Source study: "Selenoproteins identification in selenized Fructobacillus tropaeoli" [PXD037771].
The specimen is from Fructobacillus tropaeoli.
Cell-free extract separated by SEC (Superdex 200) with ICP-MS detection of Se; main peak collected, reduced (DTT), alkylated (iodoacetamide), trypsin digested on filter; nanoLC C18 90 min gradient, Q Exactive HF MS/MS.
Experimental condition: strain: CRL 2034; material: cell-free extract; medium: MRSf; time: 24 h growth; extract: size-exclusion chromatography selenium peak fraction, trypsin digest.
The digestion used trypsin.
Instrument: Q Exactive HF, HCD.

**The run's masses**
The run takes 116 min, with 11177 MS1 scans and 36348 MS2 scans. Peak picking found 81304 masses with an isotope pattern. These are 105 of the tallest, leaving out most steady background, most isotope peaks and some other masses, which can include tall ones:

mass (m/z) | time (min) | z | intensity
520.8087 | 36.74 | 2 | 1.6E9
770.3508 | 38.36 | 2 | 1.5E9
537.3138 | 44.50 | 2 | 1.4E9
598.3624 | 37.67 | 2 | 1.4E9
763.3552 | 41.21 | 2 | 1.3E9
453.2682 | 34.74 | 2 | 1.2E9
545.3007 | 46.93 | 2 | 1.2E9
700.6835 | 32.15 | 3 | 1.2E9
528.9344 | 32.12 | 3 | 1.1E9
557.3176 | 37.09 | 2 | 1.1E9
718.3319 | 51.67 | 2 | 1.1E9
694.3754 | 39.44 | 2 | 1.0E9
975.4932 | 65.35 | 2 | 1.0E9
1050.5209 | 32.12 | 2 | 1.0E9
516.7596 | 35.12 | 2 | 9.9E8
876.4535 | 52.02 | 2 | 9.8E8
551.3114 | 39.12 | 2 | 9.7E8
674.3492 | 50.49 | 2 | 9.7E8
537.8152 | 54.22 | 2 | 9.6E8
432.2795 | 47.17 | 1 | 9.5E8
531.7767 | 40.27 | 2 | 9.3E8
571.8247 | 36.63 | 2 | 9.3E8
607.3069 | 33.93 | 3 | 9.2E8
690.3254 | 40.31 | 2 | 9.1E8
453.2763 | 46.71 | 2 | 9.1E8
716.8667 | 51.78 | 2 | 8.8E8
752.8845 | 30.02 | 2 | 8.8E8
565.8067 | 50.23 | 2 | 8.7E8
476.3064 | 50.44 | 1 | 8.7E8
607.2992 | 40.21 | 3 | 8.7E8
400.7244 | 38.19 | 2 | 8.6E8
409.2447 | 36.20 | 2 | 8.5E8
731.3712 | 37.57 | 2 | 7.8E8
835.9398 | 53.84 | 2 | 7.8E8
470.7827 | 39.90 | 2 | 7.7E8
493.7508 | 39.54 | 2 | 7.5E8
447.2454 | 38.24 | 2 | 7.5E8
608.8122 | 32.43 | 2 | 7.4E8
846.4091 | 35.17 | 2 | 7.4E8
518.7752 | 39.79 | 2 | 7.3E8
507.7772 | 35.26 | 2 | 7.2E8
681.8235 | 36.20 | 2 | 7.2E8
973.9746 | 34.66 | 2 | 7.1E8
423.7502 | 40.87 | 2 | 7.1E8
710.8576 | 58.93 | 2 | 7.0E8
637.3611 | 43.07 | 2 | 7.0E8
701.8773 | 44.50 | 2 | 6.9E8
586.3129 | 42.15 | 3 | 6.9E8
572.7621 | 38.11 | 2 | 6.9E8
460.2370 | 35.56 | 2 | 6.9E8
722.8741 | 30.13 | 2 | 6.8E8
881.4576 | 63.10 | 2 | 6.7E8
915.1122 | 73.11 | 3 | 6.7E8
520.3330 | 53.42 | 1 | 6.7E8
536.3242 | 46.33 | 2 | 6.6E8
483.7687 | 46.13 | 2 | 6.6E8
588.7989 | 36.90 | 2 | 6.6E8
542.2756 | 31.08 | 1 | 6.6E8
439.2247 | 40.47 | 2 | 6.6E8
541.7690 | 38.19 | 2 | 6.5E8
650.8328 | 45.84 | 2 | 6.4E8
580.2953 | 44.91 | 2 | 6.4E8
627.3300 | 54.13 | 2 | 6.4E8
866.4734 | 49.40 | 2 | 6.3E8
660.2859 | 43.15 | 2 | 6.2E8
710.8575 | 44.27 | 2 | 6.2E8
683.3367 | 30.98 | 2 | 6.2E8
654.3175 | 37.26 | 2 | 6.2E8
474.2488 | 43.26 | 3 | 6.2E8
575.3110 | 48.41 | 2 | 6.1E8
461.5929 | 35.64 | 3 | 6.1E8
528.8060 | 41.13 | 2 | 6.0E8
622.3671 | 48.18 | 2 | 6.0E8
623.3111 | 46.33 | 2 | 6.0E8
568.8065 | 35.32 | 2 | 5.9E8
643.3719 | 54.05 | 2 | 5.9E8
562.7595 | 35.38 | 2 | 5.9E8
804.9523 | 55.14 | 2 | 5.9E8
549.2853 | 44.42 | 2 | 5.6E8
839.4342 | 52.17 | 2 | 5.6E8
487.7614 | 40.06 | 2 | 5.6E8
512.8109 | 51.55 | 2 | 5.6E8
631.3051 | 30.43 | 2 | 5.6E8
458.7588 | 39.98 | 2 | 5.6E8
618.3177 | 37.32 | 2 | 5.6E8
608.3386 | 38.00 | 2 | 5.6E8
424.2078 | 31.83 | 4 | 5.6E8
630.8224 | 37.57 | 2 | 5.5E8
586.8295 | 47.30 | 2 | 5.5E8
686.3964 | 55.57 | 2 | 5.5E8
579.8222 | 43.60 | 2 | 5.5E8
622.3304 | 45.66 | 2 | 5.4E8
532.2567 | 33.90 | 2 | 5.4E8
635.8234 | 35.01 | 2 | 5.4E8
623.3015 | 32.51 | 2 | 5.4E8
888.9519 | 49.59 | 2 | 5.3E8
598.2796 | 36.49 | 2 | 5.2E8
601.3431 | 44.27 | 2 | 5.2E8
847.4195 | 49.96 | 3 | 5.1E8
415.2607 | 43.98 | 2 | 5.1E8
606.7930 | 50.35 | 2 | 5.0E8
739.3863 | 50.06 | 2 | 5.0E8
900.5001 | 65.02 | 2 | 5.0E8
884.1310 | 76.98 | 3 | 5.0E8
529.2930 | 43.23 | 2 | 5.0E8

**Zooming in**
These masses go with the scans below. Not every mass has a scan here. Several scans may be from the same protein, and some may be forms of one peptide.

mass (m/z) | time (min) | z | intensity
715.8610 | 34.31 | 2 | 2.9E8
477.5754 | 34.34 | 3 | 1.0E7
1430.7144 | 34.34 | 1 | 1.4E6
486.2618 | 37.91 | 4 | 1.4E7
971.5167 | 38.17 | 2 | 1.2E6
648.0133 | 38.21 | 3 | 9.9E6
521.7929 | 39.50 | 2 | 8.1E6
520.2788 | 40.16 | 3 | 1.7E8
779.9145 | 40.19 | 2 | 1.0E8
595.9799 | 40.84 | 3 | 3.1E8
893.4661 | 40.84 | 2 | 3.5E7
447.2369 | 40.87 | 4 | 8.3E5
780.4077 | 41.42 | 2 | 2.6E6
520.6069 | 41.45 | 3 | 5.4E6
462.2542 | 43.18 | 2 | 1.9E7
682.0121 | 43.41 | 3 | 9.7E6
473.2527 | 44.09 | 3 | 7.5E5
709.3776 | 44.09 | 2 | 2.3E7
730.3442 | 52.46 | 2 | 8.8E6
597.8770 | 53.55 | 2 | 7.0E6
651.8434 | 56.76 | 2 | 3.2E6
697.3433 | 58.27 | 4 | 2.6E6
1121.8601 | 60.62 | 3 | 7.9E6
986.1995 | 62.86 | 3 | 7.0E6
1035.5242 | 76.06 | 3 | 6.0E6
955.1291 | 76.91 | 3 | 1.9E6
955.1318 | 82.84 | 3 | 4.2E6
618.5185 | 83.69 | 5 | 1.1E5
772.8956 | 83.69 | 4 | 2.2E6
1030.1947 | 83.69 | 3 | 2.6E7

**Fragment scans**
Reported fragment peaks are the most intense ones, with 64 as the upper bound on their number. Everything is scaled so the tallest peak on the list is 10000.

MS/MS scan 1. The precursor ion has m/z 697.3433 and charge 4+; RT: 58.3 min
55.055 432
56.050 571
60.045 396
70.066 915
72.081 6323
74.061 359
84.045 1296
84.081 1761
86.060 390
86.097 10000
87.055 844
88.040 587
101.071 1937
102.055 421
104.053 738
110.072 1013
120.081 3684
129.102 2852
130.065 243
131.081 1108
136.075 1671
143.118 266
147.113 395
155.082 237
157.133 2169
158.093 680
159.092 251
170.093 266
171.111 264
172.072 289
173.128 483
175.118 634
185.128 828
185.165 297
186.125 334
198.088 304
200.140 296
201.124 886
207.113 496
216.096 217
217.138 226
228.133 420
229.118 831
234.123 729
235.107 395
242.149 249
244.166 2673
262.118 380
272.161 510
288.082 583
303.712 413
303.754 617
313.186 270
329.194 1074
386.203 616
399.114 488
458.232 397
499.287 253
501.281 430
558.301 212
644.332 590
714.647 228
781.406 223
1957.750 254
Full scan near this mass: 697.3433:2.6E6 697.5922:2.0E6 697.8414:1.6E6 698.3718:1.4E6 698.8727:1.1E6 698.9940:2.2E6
Interpretation: no confident match

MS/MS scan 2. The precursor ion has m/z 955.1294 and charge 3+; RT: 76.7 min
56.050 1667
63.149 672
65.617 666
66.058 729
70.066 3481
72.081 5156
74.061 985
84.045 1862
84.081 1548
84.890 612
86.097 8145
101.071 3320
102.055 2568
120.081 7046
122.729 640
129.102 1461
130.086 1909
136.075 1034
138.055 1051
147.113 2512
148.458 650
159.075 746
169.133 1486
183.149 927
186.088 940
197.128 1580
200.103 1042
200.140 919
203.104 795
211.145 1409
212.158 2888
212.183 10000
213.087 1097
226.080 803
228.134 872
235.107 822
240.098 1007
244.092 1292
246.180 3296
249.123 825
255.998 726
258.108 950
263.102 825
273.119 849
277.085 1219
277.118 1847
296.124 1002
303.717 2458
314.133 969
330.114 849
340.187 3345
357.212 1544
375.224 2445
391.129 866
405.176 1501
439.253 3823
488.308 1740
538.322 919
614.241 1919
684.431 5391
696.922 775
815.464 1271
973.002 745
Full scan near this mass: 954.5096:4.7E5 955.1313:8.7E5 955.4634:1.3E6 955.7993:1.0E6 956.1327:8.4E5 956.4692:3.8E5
Interpretation: ETTGNEPLEVFEQAM[Oxidation]ENIMPVLEVK
Assignment confidence: 0.90
From: Small ribosomal subunit protein uS7 (rpsG, A0A3F3HFN4)
Assignments: 70.066 (immonium P), 72.081 (immonium V), 74.061 (y1(2+)), 84.045 (immonium E-H2O), 84.081 (immonium K-NH3), 86.097 (immonium L/I), 101.071 (immonium Q), 102.055 (a1), 120.081 (immonium F), 129.102 (y1-H2O), 130.086 (y1-NH3), 147.113 (y1), 159.075 (int TG), 169.133 (int PV-CO), 183.149 (int PL-CO), 197.128 (int PV), 200.103 (int QA), 200.140 (int NI-CO), 203.104 (a2), 211.145 (int PL), 213.087 (b2-H2O), 228.134 (int NI), 240.098 (int EQ-H2O), 244.092 (int NE), 246.180 (y2), 249.123 (int FE-CO), 258.108 (int EQ), 273.119 (int TGN), 277.085 (int M[Oxidation]E), 277.118 (int FE), 314.133 (b3-H2O), 340.187 (int EPL), 357.212 (y3-H2O), 375.224 (y3), 391.129 (int M[Oxidation]EN), 405.176 (int FEQ), 439.253 (int PLEV), 488.308 (y4), 538.322 (int PVLEV), 614.241 (b6-H2O), 684.431 (y6), 815.464 (y7)

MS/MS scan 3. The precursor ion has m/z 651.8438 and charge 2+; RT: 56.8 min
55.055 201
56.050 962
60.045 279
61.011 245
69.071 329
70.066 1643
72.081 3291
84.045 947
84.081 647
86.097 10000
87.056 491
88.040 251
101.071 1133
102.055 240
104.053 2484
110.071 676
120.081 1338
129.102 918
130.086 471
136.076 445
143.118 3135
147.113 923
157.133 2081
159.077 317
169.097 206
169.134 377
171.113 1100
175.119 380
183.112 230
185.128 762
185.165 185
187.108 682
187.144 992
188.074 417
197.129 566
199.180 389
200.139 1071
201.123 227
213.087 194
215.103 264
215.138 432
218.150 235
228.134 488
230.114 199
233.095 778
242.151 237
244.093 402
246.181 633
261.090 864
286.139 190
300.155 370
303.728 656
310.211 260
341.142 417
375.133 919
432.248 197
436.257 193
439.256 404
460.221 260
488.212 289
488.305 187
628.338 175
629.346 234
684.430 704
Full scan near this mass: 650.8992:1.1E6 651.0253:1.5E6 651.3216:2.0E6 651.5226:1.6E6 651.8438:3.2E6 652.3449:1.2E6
Relative to scan 2, this peptide measures about 1560.69 Da lighter. The peaks in common include that scan's y1, y2, y4 and y6.
Interpretation: MENIMPVLEVK
Assignment confidence: 0.80
From: Small ribosomal subunit protein uS7 (rpsG, A0A3F3HFN4), if the peptide is right
Assignments: 70.066 (immonium P), 72.081 (immonium V), 84.045 (immonium E-H2O), 84.081 (immonium K-NH3), 86.097 (immonium L/I), 87.056 (immonium N), 102.055 (immonium E), 104.053 (immonium M), 129.102 (y1-H2O), 130.086 (y1-NH3), 147.113 (y1), 169.134 (int PV-CO), 197.129 (int PV), 200.139 (int NI-CO), 228.134 (int NI), 233.095 (a2), 244.093 (int EN), 246.181 (y2), 261.090 (b2), 310.211 (int PVL), 375.133 (b3), 439.256 (int PVLE), 460.221 (a4), 488.212 (b4), 488.305 (y4), 684.430 (y6)

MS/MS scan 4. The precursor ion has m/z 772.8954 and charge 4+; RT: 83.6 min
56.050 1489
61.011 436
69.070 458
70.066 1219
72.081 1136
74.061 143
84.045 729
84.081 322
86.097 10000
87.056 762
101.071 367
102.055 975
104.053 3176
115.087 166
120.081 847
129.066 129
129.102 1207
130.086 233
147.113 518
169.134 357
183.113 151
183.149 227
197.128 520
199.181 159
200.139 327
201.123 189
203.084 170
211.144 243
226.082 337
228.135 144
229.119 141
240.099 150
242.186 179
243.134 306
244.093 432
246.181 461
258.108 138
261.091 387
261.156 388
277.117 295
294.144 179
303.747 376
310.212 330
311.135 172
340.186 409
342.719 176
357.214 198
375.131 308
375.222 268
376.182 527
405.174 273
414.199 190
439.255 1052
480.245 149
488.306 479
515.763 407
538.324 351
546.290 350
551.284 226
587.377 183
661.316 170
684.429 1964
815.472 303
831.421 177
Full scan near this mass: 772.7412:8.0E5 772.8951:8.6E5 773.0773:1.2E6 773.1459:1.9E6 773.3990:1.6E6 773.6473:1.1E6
Against scan 2, this peptide measures about 225.19 Da heavier. Shared peaks include scan 2's y1, y1(2+), y2, y3, y4, y6 and y7.
Interpretation: IKETTGNEPLEVFEQAMENIMPVLEVK
Assignment confidence: 0.90
From: Small ribosomal subunit protein uS7 (rpsG, A0A3F3HFN4)
Assignments: 70.066 (immonium P), 72.081 (immonium V), 74.061 (y1(2+)), 84.045 (immonium E-H2O), 84.081 (immonium K-NH3), 86.097 (immonium L/I), 87.056 (immonium N), 101.071 (immonium Q), 102.055 (immonium E), 104.053 (immonium M), 120.081 (immonium F), 129.102 (y1-H2O), 130.086 (y1-NH3), 147.113 (y1), 169.134 (int PV-CO), 183.149 (int PL-CO), 197.128 (int PV), 200.139 (int NI-CO), 201.123 (int EV-CO), 203.084 (int AM), 211.144 (int PL), 226.082 (int NE-H2O), 228.135 (int NI), 229.119 (int EV), 240.099 (int EQ-H2O), 242.186 (b2), 243.134 (int LE), 244.093 (int NE), 246.181 (y2), 258.108 (int EQ), 261.091 (int ME), 277.117 (int FE), 310.212 (int PVL), 340.186 (int EPL), 342.719 (y6(2+)), 357.214 (y3-H2O), 375.131 (int MEN), 375.222 (y3), 405.174 (int FEQ), 439.255 (int PLEV), 488.306 (y4), 538.324 (int PVLEV), 587.377 (y5), 684.429 (y6), 815.472 (y7)

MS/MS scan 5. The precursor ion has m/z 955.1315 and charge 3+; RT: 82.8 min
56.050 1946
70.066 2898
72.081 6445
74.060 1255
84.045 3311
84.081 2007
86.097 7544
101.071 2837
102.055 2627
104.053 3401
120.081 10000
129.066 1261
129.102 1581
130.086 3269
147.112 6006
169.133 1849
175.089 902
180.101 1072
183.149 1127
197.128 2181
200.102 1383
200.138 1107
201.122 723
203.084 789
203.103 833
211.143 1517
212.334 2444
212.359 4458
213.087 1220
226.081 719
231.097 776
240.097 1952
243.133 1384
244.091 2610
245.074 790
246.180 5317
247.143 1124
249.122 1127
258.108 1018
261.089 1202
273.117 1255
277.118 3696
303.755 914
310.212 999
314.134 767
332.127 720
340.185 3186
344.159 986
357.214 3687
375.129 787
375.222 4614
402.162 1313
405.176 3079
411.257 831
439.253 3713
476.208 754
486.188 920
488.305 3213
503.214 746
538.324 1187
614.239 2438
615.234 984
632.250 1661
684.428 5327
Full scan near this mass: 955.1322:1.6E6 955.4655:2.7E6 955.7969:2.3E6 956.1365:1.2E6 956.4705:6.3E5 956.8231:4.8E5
Same precursor as scan 2, but 6 min later. The peaks in common include scan 2's y1, y1(2+), y2, y3, y4 and y6.
Interpretation: ETTGNEPLEVFEQAM[Oxidation]ENIMPVLEVK
Assignment confidence: 0.70
Other contenders: ETTGNEPLEVFEQAMENIM[Oxidation]PVLEVK (confidence 0.20)
Positional isomers that this scan does not fully resolve.
From: Small ribosomal subunit protein uS7 (rpsG, A0A3F3HFN4)
Assignments for the leading candidate: 70.066 (immonium P), 72.081 (immonium V), 74.060 (y1(2+)), 84.045 (immonium E-H2O), 84.081 (immonium K-NH3), 86.097 (immonium L/I), 101.071 (immonium Q), 102.055 (a1), 104.053 (immonium M), 120.081 (immonium F), 129.102 (y1-H2O), 130.086 (y1-NH3), 147.112 (y1), 169.133 (int PV-CO), 183.149 (int PL-CO), 197.128 (int PV), 200.102 (int QA), 203.103 (a2), 211.143 (int PL), 213.087 (b2-H2O), 226.081 (int NE-H2O), 231.097 (b2), 240.097 (int EQ-H2O), 243.133 (int LE), 244.091 (int NE), 246.180 (y2), 247.143 (int VF), 249.122 (int FE-CO), 258.108 (int EQ), 273.117 (int TGN), 277.118 (int FE), 310.212 (int PVL), 314.134 (b3-H2O), 340.185 (int EPL), 357.214 (y3-H2O), 375.222 (y3), 402.162 (int TGNE), 405.176 (int FEQ), 439.253 (int PLEV), 488.305 (y4), 503.214 (b5), 538.324 (int PVLEV), 614.239 (b6-H2O), 632.250 (b6), 684.428 (y6)

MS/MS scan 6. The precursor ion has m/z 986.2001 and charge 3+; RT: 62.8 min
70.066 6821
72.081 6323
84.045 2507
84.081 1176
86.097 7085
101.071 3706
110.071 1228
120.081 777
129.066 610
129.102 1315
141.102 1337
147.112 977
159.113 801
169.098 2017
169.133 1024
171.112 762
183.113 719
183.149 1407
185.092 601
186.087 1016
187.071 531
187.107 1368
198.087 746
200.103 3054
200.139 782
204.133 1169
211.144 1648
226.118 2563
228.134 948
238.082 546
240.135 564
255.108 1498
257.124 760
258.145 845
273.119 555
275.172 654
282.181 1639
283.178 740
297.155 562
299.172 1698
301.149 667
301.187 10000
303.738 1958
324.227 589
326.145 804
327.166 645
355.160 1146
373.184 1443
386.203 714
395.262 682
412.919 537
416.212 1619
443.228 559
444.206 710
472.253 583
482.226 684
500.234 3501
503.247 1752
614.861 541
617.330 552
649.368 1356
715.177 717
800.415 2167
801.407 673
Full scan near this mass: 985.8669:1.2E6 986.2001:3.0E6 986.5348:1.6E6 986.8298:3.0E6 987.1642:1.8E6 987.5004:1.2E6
Interpretation: APLIVHDLLAGQSVAQVSDAGLPSISDPGK via the M+1 peak
Assignment confidence: 0.90
From: Ribosomal RNA small subunit methyltransferase I (rsmI, A0A3F3HHH1)
Assignments: 70.066 (immonium P), 72.081 (immonium V), 84.045 (immonium Q-NH3), 84.081 (immonium K-NH3), 86.097 (immonium L/I), 101.071 (immonium Q), 110.071 (immonium H), 129.066 (int AG), 129.102 (y1-H2O), 141.102 (a2), 147.112 (y1), 169.098 (b2), 171.112 (int VA), 183.149 (int PL-CO), 185.092 (int PS), 186.087 (int GQ), 187.071 (int DA), 187.107 (y2-NH3), 200.103 (int AQ), 200.139 (int QV-CO), 204.133 (y2), 211.144 (int PL), 228.134 (int QV), 240.135 (int SVA-H2O), 255.108 (int GQS-H2O), 257.124 (int AGQ), 258.145 (int SVA), 273.119 (int GQS), 282.181 (b3), 283.178 (y3-H2O), 299.172 (int VAQ), 301.187 (y3), 324.227 (int PLI), 386.203 (int QSVA), 395.262 (b4), 416.212 (y4), 500.234 (int PSISD), 503.247 (y5), 614.861 (b12(2+)), 649.368 (b13-H2O(2+)), 800.415 (y8)

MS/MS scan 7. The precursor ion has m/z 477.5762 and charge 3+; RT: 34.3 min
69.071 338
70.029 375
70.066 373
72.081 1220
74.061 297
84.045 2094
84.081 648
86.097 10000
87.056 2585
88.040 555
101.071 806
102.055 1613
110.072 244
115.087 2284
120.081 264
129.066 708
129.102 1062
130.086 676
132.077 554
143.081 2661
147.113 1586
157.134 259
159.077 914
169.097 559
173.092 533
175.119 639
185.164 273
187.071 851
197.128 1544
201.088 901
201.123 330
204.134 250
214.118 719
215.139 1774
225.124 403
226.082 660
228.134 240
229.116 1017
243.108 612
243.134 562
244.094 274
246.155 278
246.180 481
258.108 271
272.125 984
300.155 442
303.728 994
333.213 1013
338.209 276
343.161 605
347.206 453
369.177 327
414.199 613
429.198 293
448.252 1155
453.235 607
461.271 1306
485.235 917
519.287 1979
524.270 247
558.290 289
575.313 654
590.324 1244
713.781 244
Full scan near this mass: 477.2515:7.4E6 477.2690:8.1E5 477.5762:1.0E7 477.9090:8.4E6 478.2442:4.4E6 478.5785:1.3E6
Interpretation: EIIDAANENGASVK
Assignment confidence: 0.90
From: Small ribosomal subunit protein uS7 (rpsG, A0A3F3HFN4)
Assignments: 72.081 (immonium V), 74.061 (y1(2+)), 84.045 (immonium E-H2O), 84.081 (immonium K-NH3), 86.097 (immonium L/I), 87.056 (immonium N), 88.040 (immonium D), 102.055 (a1), 129.102 (y1-H2O), 130.086 (y1-NH3), 147.113 (y1), 215.139 (a2), 225.124 (b2-H2O), 243.108 (int NGA), 243.134 (b2), 246.180 (y2), 258.108 (int DAA), 300.155 (int IDA), 333.213 (y3), 338.209 (b3-H2O), 453.235 (b4-H2O), 461.271 (y5), 524.270 (b5-H2O), 558.290 (y6-NH3), 575.313 (y6)
Looks chimeric with: AAAEAAINQAATTAR, 3+, precursor 477.25. Ions: 143.081 (b2), 175.119 (y1), 214.118 (b3), 246.155 (y2), 343.161 (b4), 347.206 (y3), 414.199 (b5), 448.252 (y4), 485.235 (b6), 519.287 (y5), 590.324 (y6)

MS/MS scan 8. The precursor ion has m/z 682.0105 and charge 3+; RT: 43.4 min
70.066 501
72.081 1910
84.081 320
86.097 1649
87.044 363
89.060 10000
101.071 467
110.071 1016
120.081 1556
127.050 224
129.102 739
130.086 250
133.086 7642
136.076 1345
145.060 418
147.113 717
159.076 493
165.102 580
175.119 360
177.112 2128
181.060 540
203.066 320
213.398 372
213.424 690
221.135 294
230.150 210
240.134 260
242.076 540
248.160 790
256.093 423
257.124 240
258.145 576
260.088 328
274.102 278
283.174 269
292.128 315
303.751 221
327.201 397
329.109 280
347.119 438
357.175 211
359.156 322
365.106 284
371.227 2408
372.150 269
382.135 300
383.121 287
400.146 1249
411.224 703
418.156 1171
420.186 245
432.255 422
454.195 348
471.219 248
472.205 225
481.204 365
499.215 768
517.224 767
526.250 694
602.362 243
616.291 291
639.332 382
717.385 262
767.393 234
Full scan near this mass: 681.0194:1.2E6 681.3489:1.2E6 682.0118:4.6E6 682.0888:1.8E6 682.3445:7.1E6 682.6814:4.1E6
Interpretation: unknown

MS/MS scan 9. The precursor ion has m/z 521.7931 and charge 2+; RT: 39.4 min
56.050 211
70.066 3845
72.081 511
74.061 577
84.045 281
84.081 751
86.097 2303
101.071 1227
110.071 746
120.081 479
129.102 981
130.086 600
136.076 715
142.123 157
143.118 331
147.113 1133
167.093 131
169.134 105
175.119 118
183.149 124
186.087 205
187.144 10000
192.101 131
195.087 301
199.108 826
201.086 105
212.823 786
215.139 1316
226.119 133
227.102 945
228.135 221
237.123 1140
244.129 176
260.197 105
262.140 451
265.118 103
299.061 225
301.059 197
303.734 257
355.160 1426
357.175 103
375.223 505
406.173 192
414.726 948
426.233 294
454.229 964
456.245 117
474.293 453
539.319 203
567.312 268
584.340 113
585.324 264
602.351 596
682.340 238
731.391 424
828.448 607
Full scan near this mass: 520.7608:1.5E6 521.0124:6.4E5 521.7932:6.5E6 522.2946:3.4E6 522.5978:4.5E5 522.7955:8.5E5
Interpretation: TLPEQVLDK
Assignment confidence: 0.99
From: Cys-tRNA(Pro)/Cys-tRNA(Cys) deacylase (ybaK, A0A3F3HHL6)
Assignments: 70.066 (immonium P), 72.081 (immonium V), 74.061 (a1), 84.045 (immonium E-H2O), 84.081 (immonium K-NH3), 86.097 (immonium L/I), 101.071 (immonium Q), 129.102 (y1-H2O), 130.086 (y1-NH3), 147.113 (y1), 187.144 (a2), 199.108 (int PE-CO), 215.139 (b2), 227.102 (int PE), 228.135 (int QV), 244.129 (y2-H2O), 262.140 (y2), 355.160 (int PEQ), 357.175 (int EQV), 375.223 (y3), 414.726 (y7(2+)), 454.229 (int PEQV), 456.245 (int QVLD), 474.293 (y4), 567.312 (int PEQVL), 584.340 (y5-H2O), 585.324 (y5-NH3), 602.351 (y5), 682.340 (int PEQVLD), 731.391 (y6), 828.448 (y7)

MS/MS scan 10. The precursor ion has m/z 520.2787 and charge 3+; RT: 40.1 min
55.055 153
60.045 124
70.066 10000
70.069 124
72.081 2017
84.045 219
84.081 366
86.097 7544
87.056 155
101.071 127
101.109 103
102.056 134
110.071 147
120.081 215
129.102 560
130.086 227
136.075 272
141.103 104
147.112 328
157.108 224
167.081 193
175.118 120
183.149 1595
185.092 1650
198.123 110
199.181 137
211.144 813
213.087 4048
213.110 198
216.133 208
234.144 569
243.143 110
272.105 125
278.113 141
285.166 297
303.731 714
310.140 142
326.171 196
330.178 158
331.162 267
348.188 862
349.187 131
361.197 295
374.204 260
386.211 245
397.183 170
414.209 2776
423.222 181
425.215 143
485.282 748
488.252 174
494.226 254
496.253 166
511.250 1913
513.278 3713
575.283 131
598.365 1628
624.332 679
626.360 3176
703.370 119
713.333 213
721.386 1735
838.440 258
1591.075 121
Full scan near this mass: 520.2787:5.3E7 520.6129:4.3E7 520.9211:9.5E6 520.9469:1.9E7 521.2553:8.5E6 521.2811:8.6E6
Interpretation: RQEVLPDPIYNSK
Assignment confidence: 0.99
From: Small ribosomal subunit protein uS7 (rpsG, A0A3F3HFN4)
Assignments: 60.045 (immonium S), 70.066 (immonium P), 72.081 (immonium V), 84.045 (immonium E-H2O), 84.081 (immonium K-NH3), 86.097 (immonium L/I), 87.056 (immonium N), 101.071 (immonium Q), 101.109 (immonium K), 102.056 (immonium E), 129.102 (y1-H2O), 130.086 (y1-NH3), 136.075 (immonium Y), 147.112 (y1), 183.149 (int LP-CO), 185.092 (int PD-CO), 211.144 (int LP), 213.087 (int PD), 216.133 (y2-H2O), 234.144 (y2), 278.113 (int YN), 285.166 (b2), 310.140 (int PDP), 326.171 (int LPD), 330.178 (y3-H2O), 331.162 (y3-NH3), 348.188 (y3), 361.197 (y6(2+)), 374.204 (int PIY), 386.211 (a3), 397.183 (b3-NH3), 414.209 (b3), 423.222 (int LPDP), 485.282 (a4), 488.252 (int PIYN), 494.226 (y4-NH3), 496.253 (b4-NH3), 511.250 (y4), 513.278 (b4), 575.283 (int PIYNS), 598.365 (a5), 624.332 (y5), 626.360 (b5), 703.370 (y6-H2O), 721.386 (y6), 838.440 (b7)

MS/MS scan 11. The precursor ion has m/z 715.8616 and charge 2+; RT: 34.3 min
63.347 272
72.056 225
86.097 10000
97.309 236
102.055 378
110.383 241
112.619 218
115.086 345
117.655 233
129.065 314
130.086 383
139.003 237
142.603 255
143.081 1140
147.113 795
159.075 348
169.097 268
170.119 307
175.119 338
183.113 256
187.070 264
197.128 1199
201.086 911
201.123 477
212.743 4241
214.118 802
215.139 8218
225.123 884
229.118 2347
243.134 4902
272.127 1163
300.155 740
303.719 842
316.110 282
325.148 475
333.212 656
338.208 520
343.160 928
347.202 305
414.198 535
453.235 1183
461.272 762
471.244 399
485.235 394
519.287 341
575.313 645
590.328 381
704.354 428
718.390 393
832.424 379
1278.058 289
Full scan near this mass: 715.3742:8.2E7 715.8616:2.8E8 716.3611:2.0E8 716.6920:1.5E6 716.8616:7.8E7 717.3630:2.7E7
Same neutral mass as scan 7, at another charge and at about the same time. The peaks in common include scan 7's b2, y1, y3, y5 and y6.
Interpretation: EIIDAANENGASVK
Assignment confidence: 0.99
From: Small ribosomal subunit protein uS7 (rpsG, A0A3F3HFN4)
Assignments: 86.097 (immonium L/I), 102.055 (a1), 115.086 (int AA-CO), 129.065 (int GA), 130.086 (y1-NH3), 143.081 (int AA), 147.113 (y1), 159.075 (int AS), 187.070 (int DA), 201.123 (int ID-CO), 215.139 (a2), 225.123 (b2-H2O), 229.118 (int ID), 243.134 (b2), 300.155 (int IDA), 333.212 (y3), 338.208 (b3-H2O), 453.235 (b4-H2O), 461.272 (y5), 471.244 (b4), 575.313 (y6), 704.354 (y7)

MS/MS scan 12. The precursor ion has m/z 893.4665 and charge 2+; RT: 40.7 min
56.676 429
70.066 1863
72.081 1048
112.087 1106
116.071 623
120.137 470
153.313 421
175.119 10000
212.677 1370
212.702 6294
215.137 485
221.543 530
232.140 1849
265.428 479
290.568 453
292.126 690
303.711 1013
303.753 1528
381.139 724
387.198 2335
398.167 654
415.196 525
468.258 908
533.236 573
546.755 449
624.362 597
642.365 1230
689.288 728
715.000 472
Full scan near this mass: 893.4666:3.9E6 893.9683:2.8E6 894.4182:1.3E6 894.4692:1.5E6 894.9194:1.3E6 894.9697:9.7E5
Interpretation: VGGSNYQVPIEVRPDR
Assignment confidence: 0.90
From: Small ribosomal subunit protein uS7 (rpsG, A0A3F3HFN4)
Assignments: 70.066 (immonium P), 72.081 (immonium V), 112.087 (immonium R-NH3), 175.119 (y1), 387.198 (y3), 398.167 (b5-NH3), 415.196 (b5), 468.258 (int VRPD), 624.362 (y5-H2O), 642.365 (y5), 689.288 (b7-NH3)

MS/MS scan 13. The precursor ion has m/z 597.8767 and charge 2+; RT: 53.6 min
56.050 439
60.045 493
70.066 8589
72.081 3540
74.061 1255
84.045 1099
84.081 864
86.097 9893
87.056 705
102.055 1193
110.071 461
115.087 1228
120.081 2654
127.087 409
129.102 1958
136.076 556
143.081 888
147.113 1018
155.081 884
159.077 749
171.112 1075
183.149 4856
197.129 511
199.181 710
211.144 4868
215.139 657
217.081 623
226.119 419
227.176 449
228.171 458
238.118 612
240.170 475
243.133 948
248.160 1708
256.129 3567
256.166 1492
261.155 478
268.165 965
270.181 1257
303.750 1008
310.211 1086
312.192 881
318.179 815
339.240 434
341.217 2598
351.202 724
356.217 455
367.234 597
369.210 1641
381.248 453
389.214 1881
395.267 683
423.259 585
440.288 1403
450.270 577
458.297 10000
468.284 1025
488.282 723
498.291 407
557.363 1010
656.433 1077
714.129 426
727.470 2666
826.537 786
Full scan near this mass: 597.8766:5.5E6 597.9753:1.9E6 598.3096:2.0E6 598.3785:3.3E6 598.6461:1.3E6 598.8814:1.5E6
Interpretation: TGPLVAVVPLTK
Assignment confidence: 0.99
From: Cys-tRNA(Pro)/Cys-tRNA(Cys) deacylase (ybaK, A0A3F3HHL6)
Assignments: 70.066 (immonium P), 72.081 (immonium V), 74.061 (a1), 84.081 (immonium K-NH3), 86.097 (immonium L/I), 127.087 (int GP-CO), 129.102 (y1-H2O), 147.113 (y1), 155.081 (int GP), 159.077 (b2), 171.112 (int VA), 183.149 (int PL-CO), 197.129 (int VP), 211.144 (int PL), 215.139 (int LT), 238.118 (b3-H2O), 248.160 (y2), 256.129 (b3), 268.165 (int GPL), 270.181 (int VAV), 310.211 (int PLV), 312.192 (int PLT), 341.217 (a4), 351.202 (b4-H2O), 367.234 (int GPLV), 369.210 (b4), 381.248 (int PLVA), 440.288 (y4-H2O), 450.270 (b5-H2O), 458.297 (y4), 468.284 (b5), 557.363 (y5), 656.433 (y6), 727.470 (y7), 826.537 (y8)

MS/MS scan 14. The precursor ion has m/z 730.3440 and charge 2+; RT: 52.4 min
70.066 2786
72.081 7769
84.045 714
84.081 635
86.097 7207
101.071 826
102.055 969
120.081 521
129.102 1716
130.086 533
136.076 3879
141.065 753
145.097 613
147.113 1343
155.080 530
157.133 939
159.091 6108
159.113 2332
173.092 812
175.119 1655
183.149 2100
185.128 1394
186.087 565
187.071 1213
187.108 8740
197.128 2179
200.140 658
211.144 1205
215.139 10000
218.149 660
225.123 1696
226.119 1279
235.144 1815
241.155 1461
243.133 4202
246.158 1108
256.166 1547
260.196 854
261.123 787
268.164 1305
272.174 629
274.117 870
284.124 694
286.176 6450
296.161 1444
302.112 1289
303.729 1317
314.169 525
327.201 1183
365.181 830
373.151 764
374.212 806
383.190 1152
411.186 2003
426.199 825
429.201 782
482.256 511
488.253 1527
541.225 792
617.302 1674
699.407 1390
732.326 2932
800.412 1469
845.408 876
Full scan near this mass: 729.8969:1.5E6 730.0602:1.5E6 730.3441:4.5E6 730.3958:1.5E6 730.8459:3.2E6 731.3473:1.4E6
Interpretation: ELADWLDENQAR
Assignment confidence: 0.99
From: Ribosomal RNA small subunit methyltransferase I (rsmI, A0A3F3HHH1)
Assignments: 84.045 (immonium E-H2O), 86.097 (immonium L/I), 101.071 (immonium Q), 102.055 (a1), 157.133 (int LA-CO), 159.091 (immonium W), 175.119 (y1), 185.128 (int LA), 187.071 (int AD), 215.139 (a2), 225.123 (b2-H2O), 243.133 (b2), 246.158 (y2), 274.117 (int DW-CO), 286.176 (a3), 296.161 (b3-H2O), 302.112 (int DW), 314.169 (b3), 373.151 (int ADW), 374.212 (y3), 411.186 (b4-H2O), 429.201 (b4), 488.253 (y4), 617.302 (y5), 732.326 (y6), 845.408 (y7)

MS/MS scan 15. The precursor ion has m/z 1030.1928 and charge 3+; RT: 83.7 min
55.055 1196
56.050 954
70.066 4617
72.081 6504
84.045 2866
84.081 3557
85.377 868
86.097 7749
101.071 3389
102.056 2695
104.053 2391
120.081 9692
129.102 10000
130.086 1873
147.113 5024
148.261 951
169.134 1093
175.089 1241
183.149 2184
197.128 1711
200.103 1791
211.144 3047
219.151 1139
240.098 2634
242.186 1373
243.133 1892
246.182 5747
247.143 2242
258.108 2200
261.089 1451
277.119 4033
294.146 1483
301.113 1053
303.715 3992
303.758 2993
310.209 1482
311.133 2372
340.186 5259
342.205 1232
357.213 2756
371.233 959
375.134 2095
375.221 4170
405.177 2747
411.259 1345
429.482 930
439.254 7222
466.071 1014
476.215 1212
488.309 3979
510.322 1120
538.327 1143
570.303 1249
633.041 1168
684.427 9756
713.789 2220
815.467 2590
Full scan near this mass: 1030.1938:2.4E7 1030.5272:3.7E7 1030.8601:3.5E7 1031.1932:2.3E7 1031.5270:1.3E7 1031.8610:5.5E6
Same neutral mass as scan 4, at another charge and at about the same time. Recurring here: scan 4's b2, y1, y2, y3, y4, y6 and y7.
Interpretation: IKETTGNEPLEVFEQAMENIMPVLEVK
Assignment confidence: 0.90
From: Small ribosomal subunit protein uS7 (rpsG, A0A3F3HFN4)
Assignments: 70.066 (immonium P), 72.081 (immonium V), 84.045 (immonium E-H2O), 84.081 (immonium K-NH3), 86.097 (immonium L/I), 101.071 (immonium Q), 102.056 (immonium E), 104.053 (immonium M), 120.081 (immonium F), 129.102 (y1-H2O), 130.086 (y1-NH3), 147.113 (y1), 169.134 (int PV-CO), 183.149 (int PL-CO), 197.128 (int PV), 200.103 (int QA), 211.144 (int PL), 219.151 (int VF-CO), 240.098 (int EQ-H2O), 242.186 (b2), 243.133 (int LE), 246.182 (y2), 247.143 (int VF), 258.108 (int EQ), 261.089 (int ME), 277.119 (int FE), 301.113 (int GNE), 340.186 (int EPL), 342.205 (int LEV), 357.213 (y3-H2O), 371.233 (b3), 375.134 (int MEN), 375.221 (y3), 405.177 (int FEQ), 439.254 (int PLEV), 476.215 (int FEQA), 488.309 (y4), 538.327 (int PVLEV), 684.427 (y6), 815.467 (y7)

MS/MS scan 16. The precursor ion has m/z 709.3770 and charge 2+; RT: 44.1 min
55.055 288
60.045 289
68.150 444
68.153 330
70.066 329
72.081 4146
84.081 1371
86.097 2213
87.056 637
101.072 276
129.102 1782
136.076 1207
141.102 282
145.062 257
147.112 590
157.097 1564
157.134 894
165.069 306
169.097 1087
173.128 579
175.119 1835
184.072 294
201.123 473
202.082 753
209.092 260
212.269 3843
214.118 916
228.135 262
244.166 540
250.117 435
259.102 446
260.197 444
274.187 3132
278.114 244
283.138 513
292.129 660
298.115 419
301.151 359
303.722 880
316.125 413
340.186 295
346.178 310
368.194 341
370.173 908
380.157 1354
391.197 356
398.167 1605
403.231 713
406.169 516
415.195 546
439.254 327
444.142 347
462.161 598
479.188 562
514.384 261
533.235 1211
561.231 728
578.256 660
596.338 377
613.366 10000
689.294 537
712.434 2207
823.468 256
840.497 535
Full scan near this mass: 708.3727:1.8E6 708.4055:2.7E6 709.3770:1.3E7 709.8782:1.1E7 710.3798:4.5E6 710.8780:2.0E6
Compared with scan 12, this peptide measures about 368.18 Da lighter. The peaks in common include scan 12's b5 and y1. Shifted by that mass: scan 12's y5 to 274.187 (y2 here).
Interpretation: VGGSNYQVPIEVR
Assignment confidence: 0.99
From: Small ribosomal subunit protein uS7 (rpsG, A0A3F3HFN4)
Assignments: 60.045 (immonium S), 70.066 (immonium P), 72.081 (immonium V), 86.097 (immonium L/I), 87.056 (immonium N), 101.072 (immonium Q), 129.102 (a2), 136.076 (immonium Y), 145.062 (int GS), 157.097 (b2), 175.119 (y1), 184.072 (int SN-H2O), 202.082 (int SN), 214.118 (b3), 228.135 (int QV), 250.117 (int NY-CO), 259.102 (int GSN), 274.187 (y2), 278.114 (int NY), 283.138 (b4-H2O), 292.129 (int YQ), 301.151 (b4), 316.125 (int GGSN), 340.186 (int PIE), 391.197 (int YQV), 398.167 (b5-NH3), 403.231 (y3), 406.169 (int NYQ), 415.195 (b5), 439.254 (int VPIE), 561.231 (b6-NH3), 578.256 (b6), 596.338 (y5-NH3), 613.366 (y5), 689.294 (b7-NH3), 712.434 (y6), 823.468 (y7-NH3), 840.497 (y7)

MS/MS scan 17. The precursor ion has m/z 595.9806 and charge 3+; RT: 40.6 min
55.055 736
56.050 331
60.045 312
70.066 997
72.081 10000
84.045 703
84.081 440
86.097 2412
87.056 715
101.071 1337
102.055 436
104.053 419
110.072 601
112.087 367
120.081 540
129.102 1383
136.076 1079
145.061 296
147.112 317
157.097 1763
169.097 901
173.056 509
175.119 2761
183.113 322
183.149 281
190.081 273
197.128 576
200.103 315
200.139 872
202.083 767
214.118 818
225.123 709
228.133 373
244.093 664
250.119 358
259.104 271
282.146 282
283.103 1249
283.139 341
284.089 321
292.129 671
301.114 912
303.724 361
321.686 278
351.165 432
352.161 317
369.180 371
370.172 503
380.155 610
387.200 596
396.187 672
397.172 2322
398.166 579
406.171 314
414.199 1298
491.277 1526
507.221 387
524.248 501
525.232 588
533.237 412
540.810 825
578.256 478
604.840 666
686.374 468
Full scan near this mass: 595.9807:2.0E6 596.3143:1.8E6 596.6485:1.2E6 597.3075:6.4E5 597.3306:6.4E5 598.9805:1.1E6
Compared with scan 16, this peptide measures about 368.18 Da heavier. Shared peaks include that scan's b2, b3, b6 and y1.
Interpretation: VGGSNYQVPIEVRPDR
Assignment confidence: 0.99
From: Small ribosomal subunit protein uS7 (rpsG, A0A3F3HFN4)
Assignments: 60.045 (immonium S), 70.066 (immonium P), 72.081 (immonium V), 84.045 (immonium E-H2O), 86.097 (immonium L/I), 87.056 (immonium N), 101.071 (immonium Q), 102.055 (immonium E), 112.087 (immonium R-NH3), 129.102 (a2), 136.076 (immonium Y), 145.061 (int GS), 157.097 (b2), 175.119 (y1), 197.128 (int VP), 200.139 (int QV-CO), 202.083 (int SN), 214.118 (b3), 228.133 (int QV), 259.104 (int GSN), 283.139 (b4-H2O), 292.129 (int YQ), 321.686 (y5(2+)), 370.172 (y3-NH3), 387.200 (y3), 398.166 (b5-NH3), 406.171 (int NYQ), 491.277 (y8(2+)), 540.810 (y9(2+)), 578.256 (b6), 604.840 (y10(2+)), 686.374 (y11(2+))

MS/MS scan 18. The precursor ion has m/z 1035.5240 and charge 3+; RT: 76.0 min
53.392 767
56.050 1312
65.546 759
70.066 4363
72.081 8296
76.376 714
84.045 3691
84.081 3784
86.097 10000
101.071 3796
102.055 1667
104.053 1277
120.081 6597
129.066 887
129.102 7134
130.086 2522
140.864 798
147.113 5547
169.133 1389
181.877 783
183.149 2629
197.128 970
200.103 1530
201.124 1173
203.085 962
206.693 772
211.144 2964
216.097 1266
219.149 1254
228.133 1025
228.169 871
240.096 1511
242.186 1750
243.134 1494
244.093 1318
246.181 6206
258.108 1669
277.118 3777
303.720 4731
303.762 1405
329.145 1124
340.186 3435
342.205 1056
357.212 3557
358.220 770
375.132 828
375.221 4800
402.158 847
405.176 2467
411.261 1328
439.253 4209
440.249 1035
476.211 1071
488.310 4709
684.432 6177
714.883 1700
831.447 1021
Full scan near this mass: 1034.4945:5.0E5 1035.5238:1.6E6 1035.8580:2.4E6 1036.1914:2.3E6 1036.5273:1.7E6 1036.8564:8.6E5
Interpretation: IKETTGNEPLEVFEQAM[Oxidation]ENIMPVLEVK
Assignment confidence: 0.45
Other contenders: IKETTGNEPLEVFEQAMENIM[Oxidation]PVLEVK (confidence 0.15)
Positional isomers that this scan does not fully resolve.
From: Small ribosomal subunit protein uS7 (rpsG, A0A3F3HFN4), if the peptide is right
Assignments for the leading candidate: 65.546 (y1-NH3(2+)), 70.066 (immonium P), 72.081 (immonium V), 84.045 (immonium E-H2O), 84.081 (immonium K-NH3), 86.097 (immonium L/I), 101.071 (immonium Q), 102.055 (immonium E), 104.053 (immonium M), 120.081 (immonium F), 129.102 (y1-H2O), 130.086 (y1-NH3), 147.113 (y1), 169.133 (int PV-CO), 183.149 (int PL-CO), 197.128 (int PV), 200.103 (int QA), 211.144 (int PL), 216.097 (int NE-CO), 228.133 (int NI), 228.169 (y2-H2O), 240.096 (int EQ-H2O), 242.186 (b2), 243.134 (int LE), 244.093 (int NE), 246.181 (y2), 258.108 (int EQ), 277.118 (int FE), 329.145 (int EQA), 340.186 (int EPL), 357.212 (y3-H2O), 375.221 (y3), 402.158 (int TGNE), 405.176 (int FEQ), 439.253 (int PLEV), 476.211 (int FEQA), 488.310 (y4), 684.432 (y6)

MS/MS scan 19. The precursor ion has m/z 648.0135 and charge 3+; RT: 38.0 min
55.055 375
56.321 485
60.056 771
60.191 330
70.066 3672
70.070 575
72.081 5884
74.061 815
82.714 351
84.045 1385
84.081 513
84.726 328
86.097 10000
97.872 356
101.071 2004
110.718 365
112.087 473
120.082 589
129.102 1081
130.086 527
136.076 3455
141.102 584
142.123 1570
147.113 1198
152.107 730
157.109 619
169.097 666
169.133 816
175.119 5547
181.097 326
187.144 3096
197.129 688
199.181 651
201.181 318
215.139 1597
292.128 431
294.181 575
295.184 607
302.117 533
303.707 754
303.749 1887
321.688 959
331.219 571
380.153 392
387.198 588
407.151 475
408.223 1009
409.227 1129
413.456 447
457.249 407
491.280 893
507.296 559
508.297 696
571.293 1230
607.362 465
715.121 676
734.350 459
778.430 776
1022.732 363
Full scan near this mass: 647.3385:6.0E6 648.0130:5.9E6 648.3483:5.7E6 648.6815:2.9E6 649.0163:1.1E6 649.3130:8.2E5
Compared with scan 17, the neutral mass is about 156.10 Da heavier. Recurring here: that scan's y1, y3, y5(2+) and y8(2+). Shifted by that mass: that scan's b6 to 734.350 (b7 here).
Interpretation: RVGGSNYQVPIEVRPDR
Assignment confidence: 0.90
From: Small ribosomal subunit protein uS7 (rpsG, A0A3F3HFN4)
Assignments: 70.066 (immonium P), 72.081 (immonium V), 84.045 (immonium E-H2O), 86.097 (immonium L/I), 101.071 (immonium Q), 112.087 (immonium R-NH3), 136.076 (immonium Y), 157.109 (y1-H2O), 169.133 (int VP-CO), 175.119 (y1), 197.129 (int VP), 292.128 (int YQ), 295.184 (b3-H2O), 321.688 (y5(2+)), 387.198 (y3), 457.249 (b5), 491.280 (y8(2+)), 571.293 (b6), 734.350 (b7), 778.430 (b14(2+))

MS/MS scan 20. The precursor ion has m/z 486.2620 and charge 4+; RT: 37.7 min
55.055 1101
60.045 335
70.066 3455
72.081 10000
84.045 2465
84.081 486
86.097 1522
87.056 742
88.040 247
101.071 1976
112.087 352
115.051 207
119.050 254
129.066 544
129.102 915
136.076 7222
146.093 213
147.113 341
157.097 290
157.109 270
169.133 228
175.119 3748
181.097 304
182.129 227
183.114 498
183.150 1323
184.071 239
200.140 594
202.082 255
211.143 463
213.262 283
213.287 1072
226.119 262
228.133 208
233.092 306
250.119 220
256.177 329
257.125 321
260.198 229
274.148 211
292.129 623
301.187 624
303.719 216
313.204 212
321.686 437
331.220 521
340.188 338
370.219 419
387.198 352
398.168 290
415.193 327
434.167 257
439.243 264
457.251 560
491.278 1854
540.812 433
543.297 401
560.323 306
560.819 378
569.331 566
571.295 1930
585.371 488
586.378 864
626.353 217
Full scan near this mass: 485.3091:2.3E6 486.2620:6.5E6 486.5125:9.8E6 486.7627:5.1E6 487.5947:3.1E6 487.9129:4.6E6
Same neutral mass as scan 19, at another charge and at about the same time. Shared peaks include that scan's b5, b6, y1, y3, y5(2+) and y8(2+).
Interpretation: RVGGSNYQVPIEVRPDR
Assignment confidence: 0.99
From: Small ribosomal subunit protein uS7 (rpsG, A0A3F3HFN4)
Assignments: 60.045 (immonium S), 70.066 (immonium P), 72.081 (immonium V), 84.045 (immonium E-H2O), 86.097 (immonium L/I), 87.056 (immonium N), 88.040 (immonium D), 101.071 (immonium Q), 112.087 (immonium R-NH3), 115.051 (int GG), 129.102 (int VG-CO), 136.076 (immonium Y), 157.097 (int VG), 157.109 (y1-H2O), 175.119 (y1), 183.150 (int PI-CO), 184.071 (int SN-H2O), 200.140 (int QV-CO), 202.082 (int SN), 211.143 (int PI), 228.133 (int QV), 256.177 (b2), 292.129 (int YQ), 321.686 (y5(2+)), 340.188 (int PIE), 370.219 (b4), 387.198 (y3), 439.243 (b5-H2O), 457.251 (b5), 491.278 (y8(2+)), 540.812 (y9(2+)), 543.297 (y4), 571.295 (b6)

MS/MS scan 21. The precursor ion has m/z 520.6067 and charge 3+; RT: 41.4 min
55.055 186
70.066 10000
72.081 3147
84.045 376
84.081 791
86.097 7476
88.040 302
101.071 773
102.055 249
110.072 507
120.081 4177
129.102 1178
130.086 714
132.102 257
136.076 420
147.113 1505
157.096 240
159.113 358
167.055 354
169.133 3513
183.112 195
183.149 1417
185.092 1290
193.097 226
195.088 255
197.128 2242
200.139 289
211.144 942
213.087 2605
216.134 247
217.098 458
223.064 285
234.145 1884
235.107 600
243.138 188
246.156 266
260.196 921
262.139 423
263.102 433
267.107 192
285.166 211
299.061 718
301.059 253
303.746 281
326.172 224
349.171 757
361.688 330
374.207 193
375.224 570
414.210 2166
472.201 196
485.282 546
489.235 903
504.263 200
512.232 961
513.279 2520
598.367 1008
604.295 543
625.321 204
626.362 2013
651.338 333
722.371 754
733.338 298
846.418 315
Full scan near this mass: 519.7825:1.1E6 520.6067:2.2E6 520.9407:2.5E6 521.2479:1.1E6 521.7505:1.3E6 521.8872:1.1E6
Relative to scan 10, the neutral mass is about 0.98 Da heavier. Shared peaks include that scan's b2, b3, b4, b5, y1 and y2. Moved by the same mass, divided by the ion's charge: scan 10's y3 to 349.171, y4 to 512.232, y5 to 625.321, y6 to 722.371, y6(2+) to 361.688.
Interpretation: RQEVLPDPIYN[Deamidated]SK
Assignment confidence: 0.99
From: Small ribosomal subunit protein uS7 (rpsG, A0A3F3HFN4)
Assignments: 70.066 (immonium P), 72.081 (immonium V), 84.045 (immonium E-H2O), 84.081 (immonium K-NH3), 86.097 (immonium L/I), 88.040 (immonium D), 101.071 (immonium Q), 102.055 (immonium E), 129.102 (y1-H2O), 130.086 (y1-NH3), 136.076 (immonium Y), 147.113 (y1), 183.149 (int LP-CO), 185.092 (int PD-CO), 211.144 (int LP), 213.087 (int PD), 216.134 (y2-H2O), 234.145 (y2), 285.166 (b2), 326.172 (int LPD), 349.171 (y3), 361.688 (y6(2+)), 374.207 (int PIY), 414.210 (b3), 485.282 (a4), 489.235 (int DPIY), 512.232 (y4), 513.279 (b4), 598.367 (a5), 625.321 (y5), 626.362 (b5), 722.371 (y6)

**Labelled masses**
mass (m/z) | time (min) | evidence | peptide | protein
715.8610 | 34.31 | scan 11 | EIIDAANENGASVK | rpsG
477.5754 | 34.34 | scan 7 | EIIDAANENGASVK | rpsG
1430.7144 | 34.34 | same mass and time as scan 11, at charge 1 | EIIDAANENGASVK | rpsG
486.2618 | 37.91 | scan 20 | RVGGSNYQVPIEVRPDR | rpsG
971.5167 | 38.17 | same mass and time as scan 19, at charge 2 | RVGGSNYQVPIEVRPDR | rpsG
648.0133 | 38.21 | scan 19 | RVGGSNYQVPIEVRPDR | rpsG
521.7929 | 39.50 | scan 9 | TLPEQVLDK | ybaK
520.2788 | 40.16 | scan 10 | RQEVLPDPIYNSK | rpsG
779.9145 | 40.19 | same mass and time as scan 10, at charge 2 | RQEVLPDPIYNSK | rpsG
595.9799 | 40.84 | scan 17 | VGGSNYQVPIEVRPDR | rpsG
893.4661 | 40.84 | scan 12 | VGGSNYQVPIEVRPDR | rpsG
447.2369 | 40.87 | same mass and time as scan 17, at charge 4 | VGGSNYQVPIEVRPDR | rpsG
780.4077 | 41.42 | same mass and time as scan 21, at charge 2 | RQEVLPDPIYN[Deamidated]SK | rpsG
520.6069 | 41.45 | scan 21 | RQEVLPDPIYN[Deamidated]SK | rpsG
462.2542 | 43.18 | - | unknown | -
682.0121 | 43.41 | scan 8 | unknown | -
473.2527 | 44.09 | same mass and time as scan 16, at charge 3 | VGGSNYQVPIEVR | rpsG
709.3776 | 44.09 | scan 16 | VGGSNYQVPIEVR | rpsG
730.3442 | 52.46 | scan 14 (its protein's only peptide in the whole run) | ELADWLDENQAR | rsmI (rests on one peptide)
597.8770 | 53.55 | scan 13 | TGPLVAVVPLTK | ybaK
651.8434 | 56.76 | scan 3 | MENIMPVLEVK (uncertain) | rpsG, if the peptide is right
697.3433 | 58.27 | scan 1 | unknown | -
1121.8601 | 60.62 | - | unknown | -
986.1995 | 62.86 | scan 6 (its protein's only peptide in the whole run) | APLIVHDLLAGQSVAQVSDAGLPSISDPGK via the M+1 peak | rsmI (rests on one peptide)
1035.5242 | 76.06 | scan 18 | IKETTGNEPLEVFEQAM[Oxidation]ENIMPVLEVK (only a guess) | rpsG, if the peptide is right
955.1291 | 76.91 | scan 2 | ETTGNEPLEVFEQAM[Oxidation]ENIMPVLEVK | rpsG
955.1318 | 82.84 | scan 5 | ETTGNEPLEVFEQAM[Oxidation]ENIMPVLEVK (site uncertain) | rpsG
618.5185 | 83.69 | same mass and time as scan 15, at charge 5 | IKETTGNEPLEVFEQAMENIMPVLEVK | rpsG
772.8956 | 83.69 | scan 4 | IKETTGNEPLEVFEQAMENIMPVLEVK | rpsG
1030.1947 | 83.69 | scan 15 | IKETTGNEPLEVFEQAMENIMPVLEVK | rpsG

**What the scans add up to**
- Scans 2, 4, 5, 7, 10, 11, 12, 15, 16, 17, 19, 20 and 21: 7 peptides of Small ribosomal subunit protein uS7 (rpsG, A0A3F3HFN4). These scans cover residues 9-21, 50-76, 79-95 and 123-136 of its 156 residues. Scans 3 and 18 may belong here too.
- Scans 6 and 14: 2 peptides of Ribosomal RNA small subunit methyltransferase I (rsmI, A0A3F3HHH1). These scans cover residues 75-104 and 213-224 of its 305 residues.
- Scans 9 and 13: 2 peptides of Cys-tRNA(Pro)/Cys-tRNA(Cys) deacylase (ybaK, A0A3F3HHL6). These scans cover residues 10-18 and 63-74 of its 168 residues.